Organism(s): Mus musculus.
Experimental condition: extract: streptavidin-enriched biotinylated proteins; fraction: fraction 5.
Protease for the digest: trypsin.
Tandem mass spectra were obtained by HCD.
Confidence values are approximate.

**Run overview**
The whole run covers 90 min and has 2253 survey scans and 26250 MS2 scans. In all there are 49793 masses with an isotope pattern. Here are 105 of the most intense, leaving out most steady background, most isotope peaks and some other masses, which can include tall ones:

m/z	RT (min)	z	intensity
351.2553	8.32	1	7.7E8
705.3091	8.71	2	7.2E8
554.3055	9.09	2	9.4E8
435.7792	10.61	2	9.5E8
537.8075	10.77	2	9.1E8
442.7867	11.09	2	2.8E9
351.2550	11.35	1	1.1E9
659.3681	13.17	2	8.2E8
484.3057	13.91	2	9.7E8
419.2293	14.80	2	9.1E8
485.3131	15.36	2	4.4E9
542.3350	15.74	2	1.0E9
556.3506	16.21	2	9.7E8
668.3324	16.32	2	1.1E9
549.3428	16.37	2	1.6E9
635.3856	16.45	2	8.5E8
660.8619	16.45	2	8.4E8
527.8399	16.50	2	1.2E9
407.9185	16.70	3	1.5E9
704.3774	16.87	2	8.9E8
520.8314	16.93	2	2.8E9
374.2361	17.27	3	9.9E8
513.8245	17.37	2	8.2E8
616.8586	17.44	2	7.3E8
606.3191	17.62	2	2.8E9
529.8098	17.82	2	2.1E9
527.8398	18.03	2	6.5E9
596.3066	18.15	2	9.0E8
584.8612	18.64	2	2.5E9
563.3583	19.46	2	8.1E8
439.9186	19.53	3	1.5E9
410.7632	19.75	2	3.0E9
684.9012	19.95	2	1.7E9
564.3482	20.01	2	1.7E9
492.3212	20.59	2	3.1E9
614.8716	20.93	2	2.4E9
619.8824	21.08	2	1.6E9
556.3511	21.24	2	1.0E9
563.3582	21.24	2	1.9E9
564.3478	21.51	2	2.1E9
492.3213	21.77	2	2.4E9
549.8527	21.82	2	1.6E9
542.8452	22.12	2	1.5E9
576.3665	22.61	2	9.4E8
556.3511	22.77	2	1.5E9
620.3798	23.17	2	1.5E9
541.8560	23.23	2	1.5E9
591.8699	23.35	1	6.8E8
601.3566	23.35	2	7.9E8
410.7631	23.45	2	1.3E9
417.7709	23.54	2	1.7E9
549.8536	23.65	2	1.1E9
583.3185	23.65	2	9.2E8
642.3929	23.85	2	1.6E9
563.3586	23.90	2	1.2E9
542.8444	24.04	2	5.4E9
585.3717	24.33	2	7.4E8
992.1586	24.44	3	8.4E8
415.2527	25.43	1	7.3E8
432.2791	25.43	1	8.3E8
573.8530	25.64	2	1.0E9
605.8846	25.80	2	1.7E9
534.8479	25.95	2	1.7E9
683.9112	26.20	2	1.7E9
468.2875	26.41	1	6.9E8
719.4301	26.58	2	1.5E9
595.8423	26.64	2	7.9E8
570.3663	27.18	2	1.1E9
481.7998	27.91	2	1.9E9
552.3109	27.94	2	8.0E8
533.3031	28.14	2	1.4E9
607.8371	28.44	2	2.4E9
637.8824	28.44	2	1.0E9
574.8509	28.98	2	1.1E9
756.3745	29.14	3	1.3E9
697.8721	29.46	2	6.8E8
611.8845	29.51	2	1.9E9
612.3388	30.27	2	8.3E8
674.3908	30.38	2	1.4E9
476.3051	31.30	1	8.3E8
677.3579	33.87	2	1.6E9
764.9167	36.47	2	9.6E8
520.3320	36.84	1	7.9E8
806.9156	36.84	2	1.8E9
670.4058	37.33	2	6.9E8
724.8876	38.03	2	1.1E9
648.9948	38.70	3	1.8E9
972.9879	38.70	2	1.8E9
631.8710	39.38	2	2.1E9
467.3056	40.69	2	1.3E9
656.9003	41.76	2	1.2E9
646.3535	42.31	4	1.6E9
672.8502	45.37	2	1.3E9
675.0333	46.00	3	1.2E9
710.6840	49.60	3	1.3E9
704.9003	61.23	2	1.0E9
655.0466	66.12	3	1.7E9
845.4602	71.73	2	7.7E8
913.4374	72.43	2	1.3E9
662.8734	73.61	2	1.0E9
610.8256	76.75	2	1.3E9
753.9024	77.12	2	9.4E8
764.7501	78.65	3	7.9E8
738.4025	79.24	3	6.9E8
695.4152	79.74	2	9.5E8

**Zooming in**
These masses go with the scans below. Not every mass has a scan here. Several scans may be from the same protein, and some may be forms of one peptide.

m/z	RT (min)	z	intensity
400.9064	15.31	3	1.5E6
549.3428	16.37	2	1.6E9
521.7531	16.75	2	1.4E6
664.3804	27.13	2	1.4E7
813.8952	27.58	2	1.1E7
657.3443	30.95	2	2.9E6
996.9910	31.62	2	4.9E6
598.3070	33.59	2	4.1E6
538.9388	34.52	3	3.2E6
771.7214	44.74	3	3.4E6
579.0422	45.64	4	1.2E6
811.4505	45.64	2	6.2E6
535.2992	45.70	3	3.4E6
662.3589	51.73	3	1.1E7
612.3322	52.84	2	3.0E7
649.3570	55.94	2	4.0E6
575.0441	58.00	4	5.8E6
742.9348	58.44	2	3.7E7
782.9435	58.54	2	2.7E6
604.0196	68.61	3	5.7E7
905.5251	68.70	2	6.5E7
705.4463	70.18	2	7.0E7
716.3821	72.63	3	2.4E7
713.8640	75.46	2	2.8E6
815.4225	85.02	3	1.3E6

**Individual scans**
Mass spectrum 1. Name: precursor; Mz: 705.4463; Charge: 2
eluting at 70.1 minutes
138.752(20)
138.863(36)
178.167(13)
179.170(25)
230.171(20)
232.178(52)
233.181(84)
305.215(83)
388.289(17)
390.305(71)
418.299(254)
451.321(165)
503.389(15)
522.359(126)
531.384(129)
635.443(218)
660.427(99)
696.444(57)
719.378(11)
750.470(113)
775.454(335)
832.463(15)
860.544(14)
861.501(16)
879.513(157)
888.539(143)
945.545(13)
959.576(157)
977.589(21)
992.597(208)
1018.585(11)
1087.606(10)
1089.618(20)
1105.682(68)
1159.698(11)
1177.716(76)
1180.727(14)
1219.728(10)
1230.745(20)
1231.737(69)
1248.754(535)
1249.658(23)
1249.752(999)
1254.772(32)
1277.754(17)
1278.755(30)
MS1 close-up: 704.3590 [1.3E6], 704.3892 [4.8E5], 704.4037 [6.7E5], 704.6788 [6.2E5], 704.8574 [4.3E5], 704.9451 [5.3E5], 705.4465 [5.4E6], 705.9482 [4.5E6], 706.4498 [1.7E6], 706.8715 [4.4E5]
First choice: [TMTpro]-LIEDLAK[TMTpro]
Assignment confidence: 99%
Matched peaks: 305.215 [whole tag]; 390.305 [a1]; 418.299 [b1]; 451.321 [y1]; 503.389 [a2]; 522.359 [y2]; 531.384 [b2]; 635.443 [y3]; 660.427 [b3]; 696.444 [parent-H2O(2+)]; 750.470 [y4]; 775.454 [b4]; 860.544 [a5]; 861.501 [y5-H2O]; 879.513 [y5]; 888.539 [b5]; 959.576 [b6]; 992.597 [y6]

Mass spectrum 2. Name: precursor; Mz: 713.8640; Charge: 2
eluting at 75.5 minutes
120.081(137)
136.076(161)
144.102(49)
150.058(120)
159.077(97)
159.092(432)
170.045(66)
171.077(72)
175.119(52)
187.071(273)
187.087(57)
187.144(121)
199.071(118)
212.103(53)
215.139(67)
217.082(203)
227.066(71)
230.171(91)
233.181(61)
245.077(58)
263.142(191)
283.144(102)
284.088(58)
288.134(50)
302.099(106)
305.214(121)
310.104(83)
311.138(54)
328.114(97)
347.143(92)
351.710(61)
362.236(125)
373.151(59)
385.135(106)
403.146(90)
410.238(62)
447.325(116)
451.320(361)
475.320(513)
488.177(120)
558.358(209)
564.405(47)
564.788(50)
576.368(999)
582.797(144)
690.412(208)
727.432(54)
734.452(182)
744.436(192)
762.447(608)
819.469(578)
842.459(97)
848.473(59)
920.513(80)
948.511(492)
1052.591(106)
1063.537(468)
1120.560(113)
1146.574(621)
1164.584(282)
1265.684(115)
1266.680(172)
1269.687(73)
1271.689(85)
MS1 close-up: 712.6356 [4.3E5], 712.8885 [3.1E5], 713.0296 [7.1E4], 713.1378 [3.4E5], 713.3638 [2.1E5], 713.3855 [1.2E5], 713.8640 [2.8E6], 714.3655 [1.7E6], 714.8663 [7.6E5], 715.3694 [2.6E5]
First choice: [TMTpro]-GITWGEDTLM
Assignment confidence: 99%
Matched peaks: 150.058 [y1]; 159.077 [internal-GE-CO]; 159.092 [Imm-W]; 187.071 [internal-GE]; 187.144 [internal-IT-CO]; 199.071 [internal-DT-H2O]; 215.139 [internal-IT]; 217.082 [internal-DT]; 227.066 [internal-ED-H2O]; 245.077 [internal-ED]; 263.142 [y2]; 284.088 [internal-GED-H2O]; 288.134 [internal-TW]; 302.099 [internal-GED]; 305.214 [whole tag]; 362.236 [b1]; 373.151 [internal-WGE]; 403.146 [internal-GEDT]; 447.325 [a2]; 475.320 [b2]; 488.177 [internal-WGED]; 558.358 [b3-H2O]; 576.368 [b3]; 734.452 [a4]; 744.436 [b4-H2O]; 762.447 [b4]; 819.469 [b5]; 920.513 [a6]; 948.511 [b6]; 1063.537 [b7]; 1146.574 [b8-H2O]; 1164.584 [b8]

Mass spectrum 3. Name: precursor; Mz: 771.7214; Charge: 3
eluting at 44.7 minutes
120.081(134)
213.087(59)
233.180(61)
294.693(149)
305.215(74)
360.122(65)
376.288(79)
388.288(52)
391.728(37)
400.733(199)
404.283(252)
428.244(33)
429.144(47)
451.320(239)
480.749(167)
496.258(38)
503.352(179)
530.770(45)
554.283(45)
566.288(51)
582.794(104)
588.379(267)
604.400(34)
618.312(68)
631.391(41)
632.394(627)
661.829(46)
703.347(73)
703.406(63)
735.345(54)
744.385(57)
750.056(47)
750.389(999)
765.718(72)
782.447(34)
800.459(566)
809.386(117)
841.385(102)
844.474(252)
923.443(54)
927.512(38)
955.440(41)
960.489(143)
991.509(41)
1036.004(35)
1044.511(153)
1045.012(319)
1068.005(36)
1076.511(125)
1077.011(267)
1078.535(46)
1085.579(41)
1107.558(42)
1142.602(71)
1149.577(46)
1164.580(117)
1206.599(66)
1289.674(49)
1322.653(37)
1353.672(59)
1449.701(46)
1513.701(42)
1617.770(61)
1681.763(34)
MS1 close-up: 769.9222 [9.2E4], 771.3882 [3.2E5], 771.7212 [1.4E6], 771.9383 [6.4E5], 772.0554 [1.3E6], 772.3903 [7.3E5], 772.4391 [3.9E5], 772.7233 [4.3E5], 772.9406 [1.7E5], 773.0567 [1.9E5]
First choice: [TMTpro]-VVEPDM[Oxidation]SAGFC[Carbamidomethyl]PDHK[TMTpro]
Assignment confidence: 99%
Matched peaks: 120.081 [Imm-F]; 213.087 [internal-PD]; 294.693 [y2(2+)]; 305.215 [whole tag]; 360.122 [internal-PDM[Oxidation]]; 376.288 [a1]; 391.728 [y4-H2O(2+)]; 400.733 [y4(2+)]; 404.283 [b1]; 451.320 [y1]; 480.749 [y5(2+)]; 503.352 [b2]; 554.283 [y6(2+)]; 582.794 [y7(2+)]; 588.379 [y2]; 604.400 [a3]; 618.312 [y8(2+)]; 632.394 [b3]; 661.829 [y9(2+)]; 703.347 [y10-CH4SO(2+)]; 703.406 [y3]; 735.345 [y10(2+)]; 750.389 [parent-CH4SO(3+)]; 765.718 [parent-H2O(3+)]; 782.447 [y4-H2O]; 800.459 [y4]; 809.386 [y12-CH4SO(2+)]; 841.385 [y12(2+)]; 844.474 [b5]; 923.443 [y14-CH4SO(2+)]; 927.512 [b6-CH4SO]; 955.440 [y14(2+)]; 960.489 [y5]; 991.509 [b6]; 1078.535 [b7]; 1085.579 [b8-CH4SO]; 1107.558 [y6]; 1142.602 [b9-CH4SO]; 1149.577 [b8]; 1164.580 [y7]; 1206.599 [b9]; 1289.674 [b10-CH4SO]; 1322.653 [y9]; 1353.672 [b10]; 1449.701 [b11-CH4SO]; 1513.701 [b11]; 1617.770 [y12-CH4SO]; 1681.763 [y12]

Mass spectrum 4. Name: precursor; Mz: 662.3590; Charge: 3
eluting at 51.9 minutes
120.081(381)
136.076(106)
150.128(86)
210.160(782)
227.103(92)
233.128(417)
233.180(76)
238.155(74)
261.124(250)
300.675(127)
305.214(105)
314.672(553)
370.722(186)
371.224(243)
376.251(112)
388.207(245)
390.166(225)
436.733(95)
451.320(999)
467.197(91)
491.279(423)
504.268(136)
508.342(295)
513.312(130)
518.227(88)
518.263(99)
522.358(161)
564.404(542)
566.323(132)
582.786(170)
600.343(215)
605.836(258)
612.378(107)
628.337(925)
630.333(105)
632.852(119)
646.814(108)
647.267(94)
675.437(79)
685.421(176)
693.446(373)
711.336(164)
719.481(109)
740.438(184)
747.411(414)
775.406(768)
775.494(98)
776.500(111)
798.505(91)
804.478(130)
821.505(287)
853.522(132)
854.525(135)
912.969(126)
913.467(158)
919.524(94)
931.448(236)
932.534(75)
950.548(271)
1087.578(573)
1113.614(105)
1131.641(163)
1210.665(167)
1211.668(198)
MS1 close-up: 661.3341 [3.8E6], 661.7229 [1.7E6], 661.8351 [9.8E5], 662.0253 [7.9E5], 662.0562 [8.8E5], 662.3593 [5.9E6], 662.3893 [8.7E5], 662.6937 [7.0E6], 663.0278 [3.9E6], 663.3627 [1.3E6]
First choice: [TMTpro]-GEHFPYEQEIK[TMTpro]
Assignment confidence: 99%
Matched peaks: 120.081 [Imm-F]; 136.076 [Imm-Y]; 233.128 [internal-PY-CO]; 261.124 [internal-PY]; 305.214 [whole tag]; 314.672 [b3(2+)]; 388.207 [b4(2+)]; 390.166 [internal-PYE]; 436.733 [b5(2+)]; 451.320 [y1]; 491.279 [b2]; 518.227 [internal-PYEQ]; 518.263 [b6(2+)]; 564.404 [y2]; 582.786 [b7(2+)]; 600.343 [a3]; 605.836 [y7(2+)]; 628.337 [b3]; 646.814 [b8(2+)]; 647.267 [internal-PYEQE]; 675.437 [y3-H2O]; 693.446 [y3]; 711.336 [b9(2+)]; 747.411 [a4]; 775.406 [b4]; 804.478 [y4-NH3]; 821.505 [y4]; 932.534 [y5-H2O]; 950.548 [y5]; 1113.614 [y6]; 1210.665 [y7]; 1211.668 [y7 M+1]

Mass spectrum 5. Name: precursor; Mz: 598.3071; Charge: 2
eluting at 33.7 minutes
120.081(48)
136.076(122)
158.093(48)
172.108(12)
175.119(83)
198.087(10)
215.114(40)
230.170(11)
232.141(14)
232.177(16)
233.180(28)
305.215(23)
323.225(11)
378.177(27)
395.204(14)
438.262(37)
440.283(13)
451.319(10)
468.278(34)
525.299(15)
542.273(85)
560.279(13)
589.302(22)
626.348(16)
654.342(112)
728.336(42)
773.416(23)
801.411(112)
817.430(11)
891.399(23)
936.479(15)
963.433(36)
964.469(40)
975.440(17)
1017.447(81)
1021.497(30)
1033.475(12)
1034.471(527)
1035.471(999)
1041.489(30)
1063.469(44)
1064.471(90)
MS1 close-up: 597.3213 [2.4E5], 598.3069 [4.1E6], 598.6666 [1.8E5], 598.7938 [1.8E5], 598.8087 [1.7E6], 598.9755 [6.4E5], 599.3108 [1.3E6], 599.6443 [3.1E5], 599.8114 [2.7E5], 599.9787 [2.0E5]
First choice: [TMTpro]-YGEFYGR
Assignment confidence: 99%
Matched peaks: 120.081 [Imm-F]; 136.076 [Imm-Y]; 158.093 [y1-NH3]; 175.119 [y1]; 215.114 [y2-NH3]; 232.141 [y2]; 305.215 [whole tag]; 378.177 [y3-NH3]; 395.204 [y3]; 440.283 [a1]; 468.278 [b1]; 525.299 [b2]; 542.273 [y4]; 589.302 [parent-H2O(2+)]; 626.348 [a3]; 654.342 [b3]; 728.336 [y6]; 773.416 [a4]; 801.411 [b4]; 936.479 [a5]; 964.469 [b5]; 1021.497 [b6]

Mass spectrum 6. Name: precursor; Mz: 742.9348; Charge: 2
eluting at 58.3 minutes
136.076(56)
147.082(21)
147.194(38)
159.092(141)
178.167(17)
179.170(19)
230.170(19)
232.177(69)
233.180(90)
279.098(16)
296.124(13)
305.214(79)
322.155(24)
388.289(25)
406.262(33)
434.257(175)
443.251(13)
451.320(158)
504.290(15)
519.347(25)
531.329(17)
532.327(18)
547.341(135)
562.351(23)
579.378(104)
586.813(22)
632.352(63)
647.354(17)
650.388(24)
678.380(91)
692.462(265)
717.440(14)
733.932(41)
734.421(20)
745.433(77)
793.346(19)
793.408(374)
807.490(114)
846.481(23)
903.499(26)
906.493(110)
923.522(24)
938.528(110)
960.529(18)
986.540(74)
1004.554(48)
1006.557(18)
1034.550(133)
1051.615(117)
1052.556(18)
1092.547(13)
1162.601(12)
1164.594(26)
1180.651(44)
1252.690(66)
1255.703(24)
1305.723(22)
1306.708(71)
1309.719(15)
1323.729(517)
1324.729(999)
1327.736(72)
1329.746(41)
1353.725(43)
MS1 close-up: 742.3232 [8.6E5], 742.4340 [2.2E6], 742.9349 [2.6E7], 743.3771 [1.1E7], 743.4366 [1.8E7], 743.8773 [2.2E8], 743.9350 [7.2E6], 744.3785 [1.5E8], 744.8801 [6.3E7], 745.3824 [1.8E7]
First choice: [TMTpro]-ELMDLQK[TMTpro]
Assignment confidence: 99%
Matched peaks: 305.214 [whole tag]; 406.262 [a1]; 434.257 [b1]; 451.320 [y1]; 519.347 [a2]; 547.341 [b2]; 562.351 [y2-NH3]; 579.378 [y2]; 650.388 [a3]; 678.380 [b3]; 692.462 [y3]; 733.932 [parent-H2O(2+)]; 734.421 [parent-NH3(2+)]; 793.408 [b4]; 807.490 [y4]; 906.493 [b5]; 938.528 [y5]; 1006.557 [a6]; 1034.550 [b6]; 1051.615 [y6]

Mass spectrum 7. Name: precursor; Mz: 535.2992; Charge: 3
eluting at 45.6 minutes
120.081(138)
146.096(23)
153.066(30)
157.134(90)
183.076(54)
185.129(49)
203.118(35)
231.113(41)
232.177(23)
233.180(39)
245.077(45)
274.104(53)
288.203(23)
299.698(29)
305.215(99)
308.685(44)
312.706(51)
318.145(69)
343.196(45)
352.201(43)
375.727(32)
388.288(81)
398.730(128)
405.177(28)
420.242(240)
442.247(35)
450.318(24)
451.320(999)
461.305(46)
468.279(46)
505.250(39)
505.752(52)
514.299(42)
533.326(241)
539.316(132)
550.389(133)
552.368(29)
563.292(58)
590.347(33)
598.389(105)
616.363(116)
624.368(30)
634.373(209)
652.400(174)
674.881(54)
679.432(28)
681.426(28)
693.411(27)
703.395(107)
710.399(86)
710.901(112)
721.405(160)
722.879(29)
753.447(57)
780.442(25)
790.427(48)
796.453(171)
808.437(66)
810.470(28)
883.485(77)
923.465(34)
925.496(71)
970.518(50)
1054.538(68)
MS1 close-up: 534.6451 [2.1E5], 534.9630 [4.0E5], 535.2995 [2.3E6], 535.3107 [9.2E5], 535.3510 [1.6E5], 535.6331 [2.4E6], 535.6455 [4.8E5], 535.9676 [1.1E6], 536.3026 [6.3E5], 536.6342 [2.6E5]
First choice: [TMTpro]-DLTSSDT[Dehydrated]FK[TMTpro]
Assignment confidence: 85%
Matched peaks: 120.081 [Imm-F]; 203.118 [internal-T[Dehydrated]F-CO]; 231.113 [internal-T[Dehydrated]F]; 299.698 [y2(2+)]; 305.215 [whole tag]; 398.730 [y4(2+)]; 420.242 [b1]; 442.247 [y5(2+)]; 451.320 [y1]; 533.326 [b2]; 598.389 [y2]; 616.363 [b3-H2O]; 634.373 [b3]; 681.426 [y3]; 693.411 [a4]; 703.395 [b4-H2O]; 721.405 [b4]; 780.442 [a5]; 790.427 [b5-H2O]; 796.453 [y4]; 808.437 [b5]; 883.485 [y5]; 923.465 [b6]; 970.518 [y6]; 1054.538 [y7-NH3]

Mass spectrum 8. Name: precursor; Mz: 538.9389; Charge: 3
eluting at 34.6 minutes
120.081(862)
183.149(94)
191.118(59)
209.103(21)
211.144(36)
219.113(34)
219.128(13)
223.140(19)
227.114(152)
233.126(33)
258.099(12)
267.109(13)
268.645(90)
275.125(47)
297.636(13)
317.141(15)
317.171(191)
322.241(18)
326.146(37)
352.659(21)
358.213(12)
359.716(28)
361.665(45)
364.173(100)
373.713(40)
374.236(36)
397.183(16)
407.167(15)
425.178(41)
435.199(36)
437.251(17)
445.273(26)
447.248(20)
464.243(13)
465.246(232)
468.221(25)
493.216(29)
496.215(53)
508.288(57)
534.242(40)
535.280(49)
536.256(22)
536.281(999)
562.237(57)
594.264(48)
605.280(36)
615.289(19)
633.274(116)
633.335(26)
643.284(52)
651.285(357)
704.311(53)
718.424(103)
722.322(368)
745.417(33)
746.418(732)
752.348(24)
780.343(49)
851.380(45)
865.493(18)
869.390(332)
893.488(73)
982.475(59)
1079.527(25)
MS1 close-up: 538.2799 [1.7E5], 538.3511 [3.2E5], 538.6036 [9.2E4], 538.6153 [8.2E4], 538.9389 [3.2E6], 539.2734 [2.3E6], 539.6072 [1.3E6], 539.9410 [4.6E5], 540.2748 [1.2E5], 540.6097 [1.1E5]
First choice: [TMTpro]-C[Carbamidomethyl]APLFAGTEHHA
Assignment confidence: 99%
Matched peaks: 120.081 [Imm-F]; 183.149 [internal-PL-CO]; 191.118 [internal-FA-CO]; 209.103 [y2-H2O]; 211.144 [internal-PL]; 219.113 [internal-FA]; 227.114 [y2]; 267.109 [internal-EH]; 275.125 [internal-HH]; 297.636 [y5(2+)]; 317.141 [y6-H2O(2+)]; 326.146 [y6(2+)]; 352.659 [y7-H2O(2+)]; 358.213 [internal-PLF]; 361.665 [y7(2+)]; 364.173 [y3]; 425.178 [internal-GTEH]; 435.199 [y8(2+)]; 437.251 [a1]; 465.246 [b1]; 493.216 [y4]; 508.288 [a2]; 536.281 [b2]; 594.264 [y5]; 633.274 [y6-H2O]; 633.335 [b3]; 651.285 [y6]; 704.311 [y7-H2O]; 718.424 [a4]; 722.322 [y7]; 746.418 [b4]; 851.380 [y8-H2O]; 865.493 [a5]; 869.390 [y8]; 893.488 [b5]; 982.475 [y9]; 1079.527 [y10]

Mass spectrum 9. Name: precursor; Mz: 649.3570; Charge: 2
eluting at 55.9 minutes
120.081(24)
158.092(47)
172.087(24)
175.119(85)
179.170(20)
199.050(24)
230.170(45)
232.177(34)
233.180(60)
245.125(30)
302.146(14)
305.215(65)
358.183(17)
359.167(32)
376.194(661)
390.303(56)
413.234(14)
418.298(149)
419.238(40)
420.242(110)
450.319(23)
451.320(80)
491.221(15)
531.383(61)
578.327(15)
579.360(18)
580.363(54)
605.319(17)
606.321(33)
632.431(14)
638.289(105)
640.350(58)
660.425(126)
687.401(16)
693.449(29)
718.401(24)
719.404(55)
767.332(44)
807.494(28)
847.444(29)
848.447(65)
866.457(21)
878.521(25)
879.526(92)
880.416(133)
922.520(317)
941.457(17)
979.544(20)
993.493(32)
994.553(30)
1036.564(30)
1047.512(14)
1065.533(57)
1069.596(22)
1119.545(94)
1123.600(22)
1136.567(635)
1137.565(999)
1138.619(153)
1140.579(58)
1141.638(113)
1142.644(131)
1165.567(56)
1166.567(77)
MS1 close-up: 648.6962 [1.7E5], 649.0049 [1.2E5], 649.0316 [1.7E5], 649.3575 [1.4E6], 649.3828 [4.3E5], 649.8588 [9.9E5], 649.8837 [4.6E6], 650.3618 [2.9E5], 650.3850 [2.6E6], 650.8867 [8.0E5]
First choice: [TMTpro]-ILEFDGGSR
Assignment confidence: 99%
Matched peaks: 120.081 [Imm-F]; 158.092 [y1-NH3]; 175.119 [y1]; 245.125 [y2-NH3]; 302.146 [y3-NH3]; 305.215 [whole tag]; 358.183 [y4-H2O]; 359.167 [y4-NH3]; 376.194 [y4]; 390.303 [a1]; 418.298 [b1]; 491.221 [y5]; 531.383 [b2]; 632.431 [a3]; 638.289 [y6]; 640.350 [parent-H2O(2+)]; 660.425 [b3]; 767.332 [y7]; 807.494 [b4]; 880.416 [y8]; 922.520 [b5]; 979.544 [b6]; 1036.564 [b7]; 1123.600 [b8]

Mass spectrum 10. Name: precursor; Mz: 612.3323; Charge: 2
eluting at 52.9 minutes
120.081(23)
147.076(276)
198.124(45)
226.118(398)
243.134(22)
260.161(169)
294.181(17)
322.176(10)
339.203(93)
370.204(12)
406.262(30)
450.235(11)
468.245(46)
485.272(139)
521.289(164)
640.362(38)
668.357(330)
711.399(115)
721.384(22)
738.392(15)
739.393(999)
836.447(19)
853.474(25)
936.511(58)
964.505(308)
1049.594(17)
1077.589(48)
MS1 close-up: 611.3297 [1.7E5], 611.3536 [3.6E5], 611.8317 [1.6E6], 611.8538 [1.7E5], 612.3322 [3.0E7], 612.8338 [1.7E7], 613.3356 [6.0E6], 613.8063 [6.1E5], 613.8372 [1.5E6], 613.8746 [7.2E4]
First choice: [TMTpro]-TDFAPQLQ
Assignment confidence: 99%
Matched peaks: 120.081 [Imm-F]; 147.076 [y1]; 198.124 [internal-PQ-CO]; 226.118 [internal-PQ]; 243.134 [y2-NH3]; 260.161 [y2]; 339.203 [internal-PQL]; 406.262 [b1]; 468.245 [y4-NH3]; 485.272 [y4]; 521.289 [b2]; 640.362 [a3]; 668.357 [b3]; 711.399 [a4]; 721.384 [b4-H2O]; 739.393 [b4]; 836.447 [b5]; 936.511 [a6]; 964.505 [b6]; 1049.594 [a7]; 1077.589 [b7]

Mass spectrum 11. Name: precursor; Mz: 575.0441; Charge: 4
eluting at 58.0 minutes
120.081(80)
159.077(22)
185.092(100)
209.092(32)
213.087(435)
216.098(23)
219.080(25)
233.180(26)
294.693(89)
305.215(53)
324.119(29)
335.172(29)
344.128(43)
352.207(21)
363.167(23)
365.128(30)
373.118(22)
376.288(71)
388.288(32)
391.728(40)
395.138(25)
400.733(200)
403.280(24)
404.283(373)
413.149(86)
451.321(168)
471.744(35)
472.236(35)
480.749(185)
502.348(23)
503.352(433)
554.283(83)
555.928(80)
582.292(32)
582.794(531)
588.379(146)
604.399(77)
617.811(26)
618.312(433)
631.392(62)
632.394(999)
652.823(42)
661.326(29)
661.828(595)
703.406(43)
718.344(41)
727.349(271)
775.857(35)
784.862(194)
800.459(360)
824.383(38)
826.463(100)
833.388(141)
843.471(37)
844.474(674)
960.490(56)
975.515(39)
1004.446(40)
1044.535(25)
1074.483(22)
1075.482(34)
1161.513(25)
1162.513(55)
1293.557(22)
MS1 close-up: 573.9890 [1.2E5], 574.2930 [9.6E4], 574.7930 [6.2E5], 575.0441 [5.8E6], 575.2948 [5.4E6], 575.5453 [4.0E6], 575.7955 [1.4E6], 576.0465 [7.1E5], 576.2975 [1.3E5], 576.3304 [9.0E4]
Against scan 3, this peptide measures about 16.00 Da lighter. The peaks in common include scan 3's y4, y4(2+), y5, y5(2+), y6(2+), y7(2+), y8(2+) and y9(2+). Shifted by that mass, divided by the ion's charge: that scan's b6 to 975.515, y10(2+) to 727.349, y12(2+) to 833.388.
First choice: [TMTpro]-VVEPDMSAGFC[Carbamidomethyl]PDHK[TMTpro]
Assignment confidence: 99%
Matched peaks: 120.081 [Imm-F]; 159.077 [internal-SA]; 185.092 [internal-PD-CO]; 213.087 [internal-PD]; 216.098 [internal-SAG]; 219.080 [internal-MS]; 294.693 [y2(2+)]; 305.215 [whole tag]; 344.128 [internal-PDM]; 352.207 [y3(2+)]; 363.167 [internal-SAGF]; 365.128 [internal-GFC[Carbamidomethyl]]; 373.118 [internal-C[Carbamidomethyl]PD]; 376.288 [a1]; 391.728 [y4-H2O(2+)]; 400.733 [y4(2+)]; 404.283 [b1]; 451.321 [y1]; 471.744 [y5-H2O(2+)]; 472.236 [y5-NH3(2+)]; 480.749 [y5(2+)]; 503.352 [b2]; 554.283 [y6(2+)]; 555.928 [y12(3+)]; 582.794 [y7(2+)]; 588.379 [y2]; 604.399 [a3]; 618.312 [y8(2+)]; 632.394 [b3]; 652.823 [y9-H2O(2+)]; 661.828 [y9(2+)]; 703.406 [y3]; 718.344 [y10-H2O(2+)]; 727.349 [y10(2+)]; 775.857 [y11-H2O(2+)]; 784.862 [y11(2+)]; 800.459 [y4]; 824.383 [y12-H2O(2+)]; 826.463 [b5-H2O]; 833.388 [y12(2+)]; 844.474 [b5]; 960.490 [y5]; 975.515 [b6]; 1044.535 [b7-H2O]

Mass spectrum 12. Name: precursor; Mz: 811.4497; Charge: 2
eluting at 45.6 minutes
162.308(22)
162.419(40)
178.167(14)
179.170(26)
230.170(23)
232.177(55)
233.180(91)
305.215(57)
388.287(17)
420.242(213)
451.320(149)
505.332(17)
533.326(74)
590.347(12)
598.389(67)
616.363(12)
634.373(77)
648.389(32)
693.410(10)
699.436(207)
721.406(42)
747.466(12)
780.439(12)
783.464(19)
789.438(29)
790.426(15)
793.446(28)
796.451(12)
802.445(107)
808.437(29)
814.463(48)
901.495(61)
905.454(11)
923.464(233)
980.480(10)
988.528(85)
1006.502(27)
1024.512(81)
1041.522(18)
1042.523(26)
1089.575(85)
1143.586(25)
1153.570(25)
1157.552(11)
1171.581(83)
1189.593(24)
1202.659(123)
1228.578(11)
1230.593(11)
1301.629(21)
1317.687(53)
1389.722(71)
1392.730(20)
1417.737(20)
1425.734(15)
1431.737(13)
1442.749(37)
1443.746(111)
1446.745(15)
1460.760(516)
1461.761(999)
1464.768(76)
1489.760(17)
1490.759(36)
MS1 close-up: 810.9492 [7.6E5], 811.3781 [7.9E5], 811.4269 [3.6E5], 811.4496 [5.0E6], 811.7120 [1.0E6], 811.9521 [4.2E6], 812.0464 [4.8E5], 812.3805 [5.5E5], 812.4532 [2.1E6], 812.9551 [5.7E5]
Compared with scan 7, this peptide measures about 18.01 Da heavier. Recurring here: that scan's b1, b2, b3, b4, b5, b6, y1 and y2. Moved by the same mass: that scan's y3 to 699.436, y4 to 814.463, y5 to 901.495, y6 to 988.528.
First choice: [TMTpro]-DLTSSDTFK[TMTpro]
Assignment confidence: 99%
Matched peaks: 305.215 [whole tag]; 420.242 [b1]; 451.320 [y1]; 505.332 [a2]; 533.326 [b2]; 598.389 [y2]; 616.363 [b3-H2O]; 634.373 [b3]; 693.410 [a4]; 699.436 [y3]; 721.406 [b4]; 780.439 [a5]; 790.426 [b5-H2O]; 796.451 [y4-H2O]; 802.445 [parent-H2O(2+)]; 808.437 [b5]; 814.463 [y4]; 901.495 [y5]; 905.454 [b6-H2O]; 923.464 [b6]; 988.528 [y6]; 1006.502 [b7-H2O]; 1024.512 [b7]; 1089.575 [y7]; 1143.586 [a8]; 1153.570 [b8-H2O]; 1171.581 [b8]; 1202.659 [y8]

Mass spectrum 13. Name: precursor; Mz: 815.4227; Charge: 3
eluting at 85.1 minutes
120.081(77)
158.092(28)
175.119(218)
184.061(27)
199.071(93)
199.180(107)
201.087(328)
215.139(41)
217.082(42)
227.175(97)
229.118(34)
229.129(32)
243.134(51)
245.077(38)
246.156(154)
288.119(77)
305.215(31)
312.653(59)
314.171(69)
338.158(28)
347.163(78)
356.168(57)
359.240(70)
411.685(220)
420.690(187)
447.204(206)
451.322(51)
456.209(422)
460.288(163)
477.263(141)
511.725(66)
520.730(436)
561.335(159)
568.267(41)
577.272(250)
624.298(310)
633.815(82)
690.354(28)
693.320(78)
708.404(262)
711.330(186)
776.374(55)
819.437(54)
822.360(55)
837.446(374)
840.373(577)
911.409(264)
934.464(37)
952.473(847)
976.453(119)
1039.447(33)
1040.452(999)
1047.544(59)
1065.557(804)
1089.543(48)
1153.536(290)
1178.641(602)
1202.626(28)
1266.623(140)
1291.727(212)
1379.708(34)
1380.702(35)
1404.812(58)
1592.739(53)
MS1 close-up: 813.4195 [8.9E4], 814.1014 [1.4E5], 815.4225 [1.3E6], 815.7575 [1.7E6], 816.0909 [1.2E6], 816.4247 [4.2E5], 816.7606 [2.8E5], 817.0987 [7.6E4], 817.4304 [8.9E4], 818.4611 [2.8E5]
First choice: [TMTpro]-GDM[Oxidation]SEAELLILDEFTTLAR
Assignment confidence: 99%
Matched peaks: 120.081 [Imm-F]; 158.092 [y1-NH3]; 175.119 [y1]; 199.071 [internal-SE-H2O]; 199.180 [internal-LL-CO]; 201.087 [internal-EA]; 215.139 [internal-TL]; 217.082 [internal-SE]; 227.175 [internal-LL]; 229.118 [internal-LD]; 229.129 [y2-NH3]; 243.134 [internal-EL]; 245.077 [internal-DE]; 246.156 [y2]; 288.119 [internal-SEA]; 305.215 [whole tag]; 314.171 [internal-AEL]; 359.240 [y3]; 460.288 [y4]; 477.263 [b2]; 561.335 [y5]; 624.298 [b3]; 693.320 [b4-H2O]; 708.404 [y6]; 711.330 [b4]; 776.374 [b5-CH4SO]; 819.437 [y7-H2O]; 822.360 [b5-H2O]; 837.446 [y7]; 840.373 [b5]; 911.409 [b6]; 934.464 [y8-H2O]; 952.473 [y8]; 976.453 [b7-CH4SO]; 1040.452 [b7]; 1047.544 [y9-H2O]; 1065.557 [y9]; 1089.543 [b8-CH4SO]; 1153.536 [b8]; 1178.641 [y10]; 1202.626 [b9-CH4SO]; 1266.623 [b9]; 1291.727 [y11]; 1379.708 [b10]; 1380.702 [b10 M+1]; 1404.812 [y12]

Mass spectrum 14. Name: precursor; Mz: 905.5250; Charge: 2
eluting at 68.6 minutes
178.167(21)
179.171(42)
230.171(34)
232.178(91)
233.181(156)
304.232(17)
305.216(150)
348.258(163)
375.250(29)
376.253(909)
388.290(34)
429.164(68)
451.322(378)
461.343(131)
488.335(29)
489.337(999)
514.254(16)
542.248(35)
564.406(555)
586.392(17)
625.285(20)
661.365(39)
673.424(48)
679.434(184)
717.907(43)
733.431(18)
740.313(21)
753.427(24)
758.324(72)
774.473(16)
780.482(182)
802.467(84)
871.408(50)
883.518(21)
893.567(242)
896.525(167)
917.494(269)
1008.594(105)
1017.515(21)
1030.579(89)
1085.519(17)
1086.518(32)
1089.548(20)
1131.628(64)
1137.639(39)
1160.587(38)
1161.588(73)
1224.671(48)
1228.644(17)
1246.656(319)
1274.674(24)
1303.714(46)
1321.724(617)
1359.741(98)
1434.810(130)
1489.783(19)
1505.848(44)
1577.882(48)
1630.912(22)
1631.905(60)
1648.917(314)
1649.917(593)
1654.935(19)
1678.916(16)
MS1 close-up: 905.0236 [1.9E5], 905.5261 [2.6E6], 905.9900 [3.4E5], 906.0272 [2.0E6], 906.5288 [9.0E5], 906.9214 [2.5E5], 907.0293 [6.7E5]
First choice: [TMTpro]-ALPSEDLTDLK[TMTpro]
Assignment confidence: 99%
Matched peaks: 305.216 [whole tag]; 348.258 [a1]; 376.253 [b1]; 429.164 [internal-PSED]; 451.322 [y1]; 461.343 [a2]; 489.337 [b2]; 542.248 [internal-PSEDL]; 564.406 [y2]; 586.392 [b3]; 661.365 [y9(2+)]; 673.424 [b4]; 679.434 [y3]; 717.907 [y10(2+)]; 774.473 [a5]; 780.482 [y4]; 802.467 [b5]; 893.567 [y5]; 896.525 [parent-H2O(2+)]; 917.494 [b6]; 1008.594 [y6]; 1030.579 [b7]; 1131.628 [b8]; 1137.639 [y7]; 1224.671 [y8]; 1228.644 [b9-H2O]; 1246.656 [b9]; 1303.714 [y9-H2O]; 1321.724 [y9]; 1359.741 [b10]; 1434.810 [y10]

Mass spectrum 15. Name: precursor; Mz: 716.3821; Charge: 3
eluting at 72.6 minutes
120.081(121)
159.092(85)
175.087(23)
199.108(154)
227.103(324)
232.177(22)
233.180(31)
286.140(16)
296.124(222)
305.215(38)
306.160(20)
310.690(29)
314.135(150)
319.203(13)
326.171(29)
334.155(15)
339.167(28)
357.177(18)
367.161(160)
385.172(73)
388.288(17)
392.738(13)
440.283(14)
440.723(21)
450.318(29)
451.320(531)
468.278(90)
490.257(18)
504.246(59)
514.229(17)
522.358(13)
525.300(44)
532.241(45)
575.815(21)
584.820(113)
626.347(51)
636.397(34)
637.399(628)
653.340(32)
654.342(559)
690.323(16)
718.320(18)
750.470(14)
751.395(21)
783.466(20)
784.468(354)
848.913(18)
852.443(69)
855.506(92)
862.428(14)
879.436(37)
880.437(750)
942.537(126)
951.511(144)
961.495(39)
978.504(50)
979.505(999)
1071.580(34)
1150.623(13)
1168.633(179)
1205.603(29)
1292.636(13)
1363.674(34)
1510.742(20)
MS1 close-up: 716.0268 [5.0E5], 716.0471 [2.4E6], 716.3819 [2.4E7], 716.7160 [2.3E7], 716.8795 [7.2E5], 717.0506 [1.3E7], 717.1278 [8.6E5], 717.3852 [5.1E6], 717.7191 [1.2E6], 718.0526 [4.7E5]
First choice: [TMTpro]-YGEPEVPESAFWK[TMTpro]
Assignment confidence: 99%
Matched peaks: 120.081 [Imm-F]; 159.092 [Imm-W]; 199.108 [internal-EP-CO]; 227.103 [internal-EP]; 296.124 [internal-PES-H2O]; 305.215 [whole tag]; 306.160 [internal-FW-CO]; 310.690 [y2-NH3(2+)]; 314.135 [internal-PES]; 319.203 [y2(2+)]; 326.171 [internal-PEV]; 334.155 [internal-FW]; 385.172 [internal-PESA]; 392.738 [y3(2+)]; 440.283 [a1]; 451.320 [y1]; 468.278 [b1]; 525.300 [b2]; 532.241 [internal-PESAF]; 575.815 [y7-H2O(2+)]; 584.820 [y7(2+)]; 626.347 [a3]; 637.399 [y2]; 654.342 [b3]; 718.320 [internal-PESAFW]; 751.395 [b4]; 784.468 [y3]; 852.443 [a5]; 855.506 [y4]; 862.428 [b5-H2O]; 880.437 [b5]; 942.537 [y5]; 951.511 [a6]; 961.495 [b6-H2O]; 979.505 [b6]; 1071.580 [y6]; 1150.623 [y7-H2O]; 1168.633 [y7]; 1205.603 [b8]; 1292.636 [b9]; 1363.674 [b10]; 1510.742 [b11]

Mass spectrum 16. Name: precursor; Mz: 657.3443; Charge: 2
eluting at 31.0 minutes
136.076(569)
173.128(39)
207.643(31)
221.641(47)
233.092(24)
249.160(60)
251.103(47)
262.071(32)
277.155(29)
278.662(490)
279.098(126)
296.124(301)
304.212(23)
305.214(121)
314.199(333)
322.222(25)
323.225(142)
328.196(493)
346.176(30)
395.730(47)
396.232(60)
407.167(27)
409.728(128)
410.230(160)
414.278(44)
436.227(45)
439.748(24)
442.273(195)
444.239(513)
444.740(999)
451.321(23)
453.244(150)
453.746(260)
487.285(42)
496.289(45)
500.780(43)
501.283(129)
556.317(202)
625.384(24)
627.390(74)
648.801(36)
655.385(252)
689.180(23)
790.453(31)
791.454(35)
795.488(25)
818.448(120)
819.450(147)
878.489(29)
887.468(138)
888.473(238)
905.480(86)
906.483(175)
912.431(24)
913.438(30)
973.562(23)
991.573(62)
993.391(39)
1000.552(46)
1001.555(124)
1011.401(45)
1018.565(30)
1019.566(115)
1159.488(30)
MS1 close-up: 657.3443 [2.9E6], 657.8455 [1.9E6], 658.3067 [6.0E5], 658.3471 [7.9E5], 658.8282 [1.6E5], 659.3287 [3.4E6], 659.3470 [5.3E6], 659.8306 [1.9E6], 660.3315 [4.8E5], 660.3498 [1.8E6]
First choice: [TMTpro]-HNVYSIYN
Assignment confidence: 98%
Matched peaks: 136.076 [Imm-Y]; 279.098 [y2-NH3]; 296.124 [y2]; 305.214 [whole tag]; 409.728 [b4(2+)]; 414.278 [a1]; 442.273 [b1]; 444.239 [b5-H2O(2+)]; 453.244 [b5(2+)]; 500.780 [b6-H2O(2+)]; 556.317 [b2]; 627.390 [a3]; 655.385 [b3]; 790.453 [a4]; 818.448 [b4]; 887.468 [b5-H2O]; 905.480 [b5]; 1000.552 [b6-H2O]; 1018.565 [b6]

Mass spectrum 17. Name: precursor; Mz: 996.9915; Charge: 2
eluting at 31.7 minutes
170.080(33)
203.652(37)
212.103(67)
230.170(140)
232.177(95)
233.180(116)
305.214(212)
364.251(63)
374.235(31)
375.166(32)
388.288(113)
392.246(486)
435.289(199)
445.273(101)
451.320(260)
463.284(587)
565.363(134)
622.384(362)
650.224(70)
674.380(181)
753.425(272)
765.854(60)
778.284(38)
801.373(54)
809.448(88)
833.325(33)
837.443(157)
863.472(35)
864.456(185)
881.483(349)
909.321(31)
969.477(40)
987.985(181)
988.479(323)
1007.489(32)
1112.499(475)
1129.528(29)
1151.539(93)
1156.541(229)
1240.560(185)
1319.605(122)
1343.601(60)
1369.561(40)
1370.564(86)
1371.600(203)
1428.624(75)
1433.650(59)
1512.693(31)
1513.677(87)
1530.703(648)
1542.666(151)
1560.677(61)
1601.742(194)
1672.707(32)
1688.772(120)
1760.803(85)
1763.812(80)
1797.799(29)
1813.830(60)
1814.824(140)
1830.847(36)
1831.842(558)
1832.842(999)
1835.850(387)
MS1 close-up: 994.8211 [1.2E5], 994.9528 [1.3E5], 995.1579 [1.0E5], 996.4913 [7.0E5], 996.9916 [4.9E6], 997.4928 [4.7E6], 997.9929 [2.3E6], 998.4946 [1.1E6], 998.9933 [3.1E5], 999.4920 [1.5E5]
First choice: [TMTpro]-SAPNYC[Carbamidomethyl]DQMGNK[TMTpro]
Assignment confidence: 99%
Matched peaks: 212.103 [internal-PN]; 305.214 [whole tag]; 364.251 [a1]; 375.166 [internal-PNY]; 392.246 [b1]; 435.289 [a2]; 445.273 [b2-H2O]; 451.320 [y1]; 463.284 [b2]; 565.363 [y2]; 622.384 [y3]; 650.224 [internal-PNYC[Carbamidomethyl]D]; 674.380 [b4]; 753.425 [y4]; 765.854 [y10(2+)]; 778.284 [internal-PNYC[Carbamidomethyl]DQ]; 801.373 [y11(2+)]; 809.448 [a5]; 837.443 [b5]; 864.456 [y5-NH3]; 881.483 [y5]; 987.985 [parent-H2O(2+)]; 988.479 [parent-NH3(2+)]; 1112.499 [b7]; 1156.541 [y7]; 1240.560 [b8]; 1319.605 [y8]; 1343.601 [a9]; 1371.600 [b9]; 1428.624 [b10]; 1433.650 [y9]; 1512.693 [y10-H2O]; 1513.677 [y10-NH3]; 1530.703 [y10]; 1542.666 [b11]; 1601.742 [y11]

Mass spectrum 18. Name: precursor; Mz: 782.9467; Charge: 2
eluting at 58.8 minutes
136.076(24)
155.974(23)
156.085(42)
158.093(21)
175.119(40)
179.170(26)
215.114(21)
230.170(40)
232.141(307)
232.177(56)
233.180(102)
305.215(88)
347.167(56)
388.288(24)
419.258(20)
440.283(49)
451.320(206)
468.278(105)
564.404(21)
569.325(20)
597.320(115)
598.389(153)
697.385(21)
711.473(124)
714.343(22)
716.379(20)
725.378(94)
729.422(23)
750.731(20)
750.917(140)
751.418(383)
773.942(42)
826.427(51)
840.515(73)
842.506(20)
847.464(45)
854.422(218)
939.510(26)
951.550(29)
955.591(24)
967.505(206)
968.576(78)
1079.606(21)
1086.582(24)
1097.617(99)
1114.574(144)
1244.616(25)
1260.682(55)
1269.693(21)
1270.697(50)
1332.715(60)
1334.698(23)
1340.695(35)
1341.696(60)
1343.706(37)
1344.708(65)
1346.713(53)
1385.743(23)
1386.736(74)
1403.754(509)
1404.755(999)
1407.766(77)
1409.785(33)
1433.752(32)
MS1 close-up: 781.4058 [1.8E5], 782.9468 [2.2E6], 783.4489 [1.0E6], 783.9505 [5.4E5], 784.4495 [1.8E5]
First choice: [TMTpro]-YEQELFK[TMTpro]
Assignment confidence: 99%
Matched peaks: 136.076 [Imm-Y]; 305.215 [whole tag]; 440.283 [a1]; 451.320 [y1]; 468.278 [b1]; 569.325 [a2]; 597.320 [b2]; 598.389 [y2]; 697.385 [a3]; 711.473 [y3]; 725.378 [b3]; 773.942 [parent-H2O(2+)]; 826.427 [a4]; 840.515 [y4]; 854.422 [b4]; 939.510 [a5]; 951.550 [y5-NH3]; 967.505 [b5]; 968.576 [y5]; 1079.606 [y6-H2O]; 1086.582 [a6]; 1097.617 [y6]; 1114.574 [b6]

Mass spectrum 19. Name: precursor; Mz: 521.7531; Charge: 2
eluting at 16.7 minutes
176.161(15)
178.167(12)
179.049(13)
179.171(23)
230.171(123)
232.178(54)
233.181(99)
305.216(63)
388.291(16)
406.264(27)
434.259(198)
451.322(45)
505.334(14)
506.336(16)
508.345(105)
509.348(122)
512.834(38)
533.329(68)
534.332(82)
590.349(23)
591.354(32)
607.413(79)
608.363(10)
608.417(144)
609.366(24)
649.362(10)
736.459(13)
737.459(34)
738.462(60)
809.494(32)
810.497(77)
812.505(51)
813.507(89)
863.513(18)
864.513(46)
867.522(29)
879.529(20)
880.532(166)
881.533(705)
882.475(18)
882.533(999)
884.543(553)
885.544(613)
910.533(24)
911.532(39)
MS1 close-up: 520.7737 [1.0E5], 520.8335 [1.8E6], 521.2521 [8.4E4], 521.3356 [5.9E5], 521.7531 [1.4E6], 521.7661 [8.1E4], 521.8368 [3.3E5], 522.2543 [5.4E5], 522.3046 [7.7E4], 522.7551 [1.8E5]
First choice: no peptide assigned

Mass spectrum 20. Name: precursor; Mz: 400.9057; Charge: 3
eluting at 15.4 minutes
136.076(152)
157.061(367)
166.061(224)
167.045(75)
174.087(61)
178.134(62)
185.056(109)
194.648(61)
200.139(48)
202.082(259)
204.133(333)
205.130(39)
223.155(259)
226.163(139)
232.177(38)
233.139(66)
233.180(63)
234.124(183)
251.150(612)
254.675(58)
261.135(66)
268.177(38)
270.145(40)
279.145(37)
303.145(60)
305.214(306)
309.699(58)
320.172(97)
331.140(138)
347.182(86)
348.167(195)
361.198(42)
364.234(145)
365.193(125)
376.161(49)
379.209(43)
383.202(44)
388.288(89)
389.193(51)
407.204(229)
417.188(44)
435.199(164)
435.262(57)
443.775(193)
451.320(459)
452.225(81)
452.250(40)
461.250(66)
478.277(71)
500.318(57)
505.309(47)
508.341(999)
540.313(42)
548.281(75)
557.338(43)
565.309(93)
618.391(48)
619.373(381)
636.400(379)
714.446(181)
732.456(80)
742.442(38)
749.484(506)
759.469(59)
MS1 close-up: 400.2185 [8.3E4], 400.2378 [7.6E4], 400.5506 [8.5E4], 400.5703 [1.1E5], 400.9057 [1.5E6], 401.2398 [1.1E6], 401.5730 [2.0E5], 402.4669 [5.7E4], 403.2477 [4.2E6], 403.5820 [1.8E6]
First choice: SNIHLQGK[TMTpro]
Assignment confidence: 99%
Matched peaks: 174.087 [a2]; 185.056 [b2-NH3]; 202.082 [b2]; 223.155 [internal-IH-CO]; 226.163 [y1(2+)]; 251.150 [internal-IH]; 254.675 [y2(2+)]; 305.214 [whole tag]; 364.234 [internal-IHL]; 365.193 [internal-NIH]; 379.209 [internal-HLQ]; 435.199 [b4-NH3]; 435.262 [y5-NH3(2+)]; 443.775 [y5(2+)]; 451.320 [y1]; 452.225 [b4]; 478.277 [internal-NIHL]; 500.318 [y6(2+)]; 508.341 [y2]; 548.281 [b5-NH3]; 557.338 [y7(2+)]; 565.309 [b5]; 618.391 [y3-H2O]; 619.373 [y3-NH3]; 636.400 [y3]; 732.456 [y4-NH3]; 749.484 [y4]

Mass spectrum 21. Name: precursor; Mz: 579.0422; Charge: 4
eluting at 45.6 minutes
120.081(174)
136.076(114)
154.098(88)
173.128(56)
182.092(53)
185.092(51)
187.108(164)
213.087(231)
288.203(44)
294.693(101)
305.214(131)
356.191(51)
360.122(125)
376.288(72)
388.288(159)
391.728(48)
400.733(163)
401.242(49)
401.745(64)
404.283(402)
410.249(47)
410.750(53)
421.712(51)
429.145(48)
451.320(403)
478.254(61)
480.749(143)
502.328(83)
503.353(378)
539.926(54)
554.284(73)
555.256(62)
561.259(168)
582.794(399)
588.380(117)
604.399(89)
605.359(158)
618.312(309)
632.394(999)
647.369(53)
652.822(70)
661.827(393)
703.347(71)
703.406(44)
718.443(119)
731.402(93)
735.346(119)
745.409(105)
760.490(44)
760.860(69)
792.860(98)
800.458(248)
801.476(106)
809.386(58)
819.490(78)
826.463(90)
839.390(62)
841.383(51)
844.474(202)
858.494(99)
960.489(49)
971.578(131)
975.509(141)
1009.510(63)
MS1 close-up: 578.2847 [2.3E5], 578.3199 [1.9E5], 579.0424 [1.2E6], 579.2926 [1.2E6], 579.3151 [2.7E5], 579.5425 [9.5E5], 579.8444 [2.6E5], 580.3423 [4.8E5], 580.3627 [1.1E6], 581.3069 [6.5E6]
Same neutral mass as scan 3, at another charge. Shared peaks include that scan's y5, y5(2+), y6(2+), y7(2+), y8(2+), y9(2+), y10(2+) and y12(2+).
First choice: [TMTpro]-VVEPDM[Oxidation]SAGFC[Carbamidomethyl]PDHK[TMTpro]
Assignment confidence: 99%
Matched peaks: 120.081 [Imm-F]; 185.092 [internal-PD-CO]; 213.087 [internal-PD]; 294.693 [y2(2+)]; 305.214 [whole tag]; 360.122 [internal-PDM[Oxidation]]; 376.288 [a1]; 391.728 [y4-H2O(2+)]; 400.733 [y4(2+)]; 404.283 [b1]; 451.320 [y1]; 480.749 [y5(2+)]; 503.353 [b2]; 554.284 [y6(2+)]; 561.259 [y12(3+)]; 582.794 [y7(2+)]; 588.380 [y2]; 604.399 [a3]; 618.312 [y8(2+)]; 632.394 [b3]; 652.822 [y9-H2O(2+)]; 661.827 [y9(2+)]; 703.347 [y10-CH4SO(2+)]; 703.406 [y3]; 735.346 [y10(2+)]; 760.860 [y11-CH4SO(2+)]; 792.860 [y11(2+)]; 800.458 [y4]; 809.386 [y12-CH4SO(2+)]; 826.463 [b5-H2O]; 841.383 [y12(2+)]; 844.474 [b5]; 960.489 [y5]

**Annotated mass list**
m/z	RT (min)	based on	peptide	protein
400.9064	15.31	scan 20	SNIHLQGK[TMTpro]	Ryr2
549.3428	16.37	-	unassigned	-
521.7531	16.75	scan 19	unassigned	-
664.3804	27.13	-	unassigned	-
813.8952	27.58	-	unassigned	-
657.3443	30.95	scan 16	[TMTpro]-HNVYSIYN	Ryr2
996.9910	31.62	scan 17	[TMTpro]-SAPNYC[Carbamidomethyl]DQMGNK[TMTpro]	Ppp5c
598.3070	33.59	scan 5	[TMTpro]-YGEFYGR	Ryr2
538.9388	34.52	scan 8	[TMTpro]-C[Carbamidomethyl]APLFAGTEHHA	Ryr2
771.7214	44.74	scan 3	[TMTpro]-VVEPDM[Oxidation]SAGFC[Carbamidomethyl]PDHK[TMTpro]	Ryr2
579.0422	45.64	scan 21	[TMTpro]-VVEPDM[Oxidation]SAGFC[Carbamidomethyl]PDHK[TMTpro]	Ryr2
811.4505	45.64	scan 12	[TMTpro]-DLTSSDTFK[TMTpro]	Ryr2 (or a close relative)
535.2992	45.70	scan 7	[TMTpro]-DLTSSDT[Dehydrated]FK[TMTpro]	Ryr2 (or a close relative)
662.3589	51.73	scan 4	[TMTpro]-GEHFPYEQEIK[TMTpro]	Ryr2
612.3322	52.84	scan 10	[TMTpro]-TDFAPQLQ	Bphl
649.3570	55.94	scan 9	[TMTpro]-ILEFDGGSR	Ryr2
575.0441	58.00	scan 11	[TMTpro]-VVEPDMSAGFC[Carbamidomethyl]PDHK[TMTpro]	Ryr2
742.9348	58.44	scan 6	[TMTpro]-ELMDLQK[TMTpro]	Ryr2
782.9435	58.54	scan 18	[TMTpro]-YEQELFK[TMTpro]	Ryr2
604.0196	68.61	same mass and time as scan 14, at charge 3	[TMTpro]-ALPSEDLTDLK[TMTpro]	Ryr2
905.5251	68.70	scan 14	[TMTpro]-ALPSEDLTDLK[TMTpro]	Ryr2
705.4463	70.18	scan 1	[TMTpro]-LIEDLAK[TMTpro]	Ryr2 (or a close relative)
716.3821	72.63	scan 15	[TMTpro]-YGEPEVPESAFWK[TMTpro]	Ryr2
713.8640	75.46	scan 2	[TMTpro]-GITWGEDTLM	Cycs
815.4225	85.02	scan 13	[TMTpro]-GDM[Oxidation]SEAELLILDEFTTLAR	Ryr2

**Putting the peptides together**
- Scans 1, 3, 4, 5, 6, 7, 8, 9, 11, 12, 13, 14, 15, 16, 18, 20 and 21: 14 peptides of Ryanodine receptor 2 (Ryr2, E9Q401). These scans cover residues 2450-2464, 2530-2541, 2656-2662, 2939-2947, 2950-2960, 3177-3184, 3345-3363, 3510-3517, 3639-3645, 3969-3975, 4024-4032, 4356-4366, 4468-4480 and 4656-4662 of its 4966 residues. 2 of the peptides could also come from a close relative.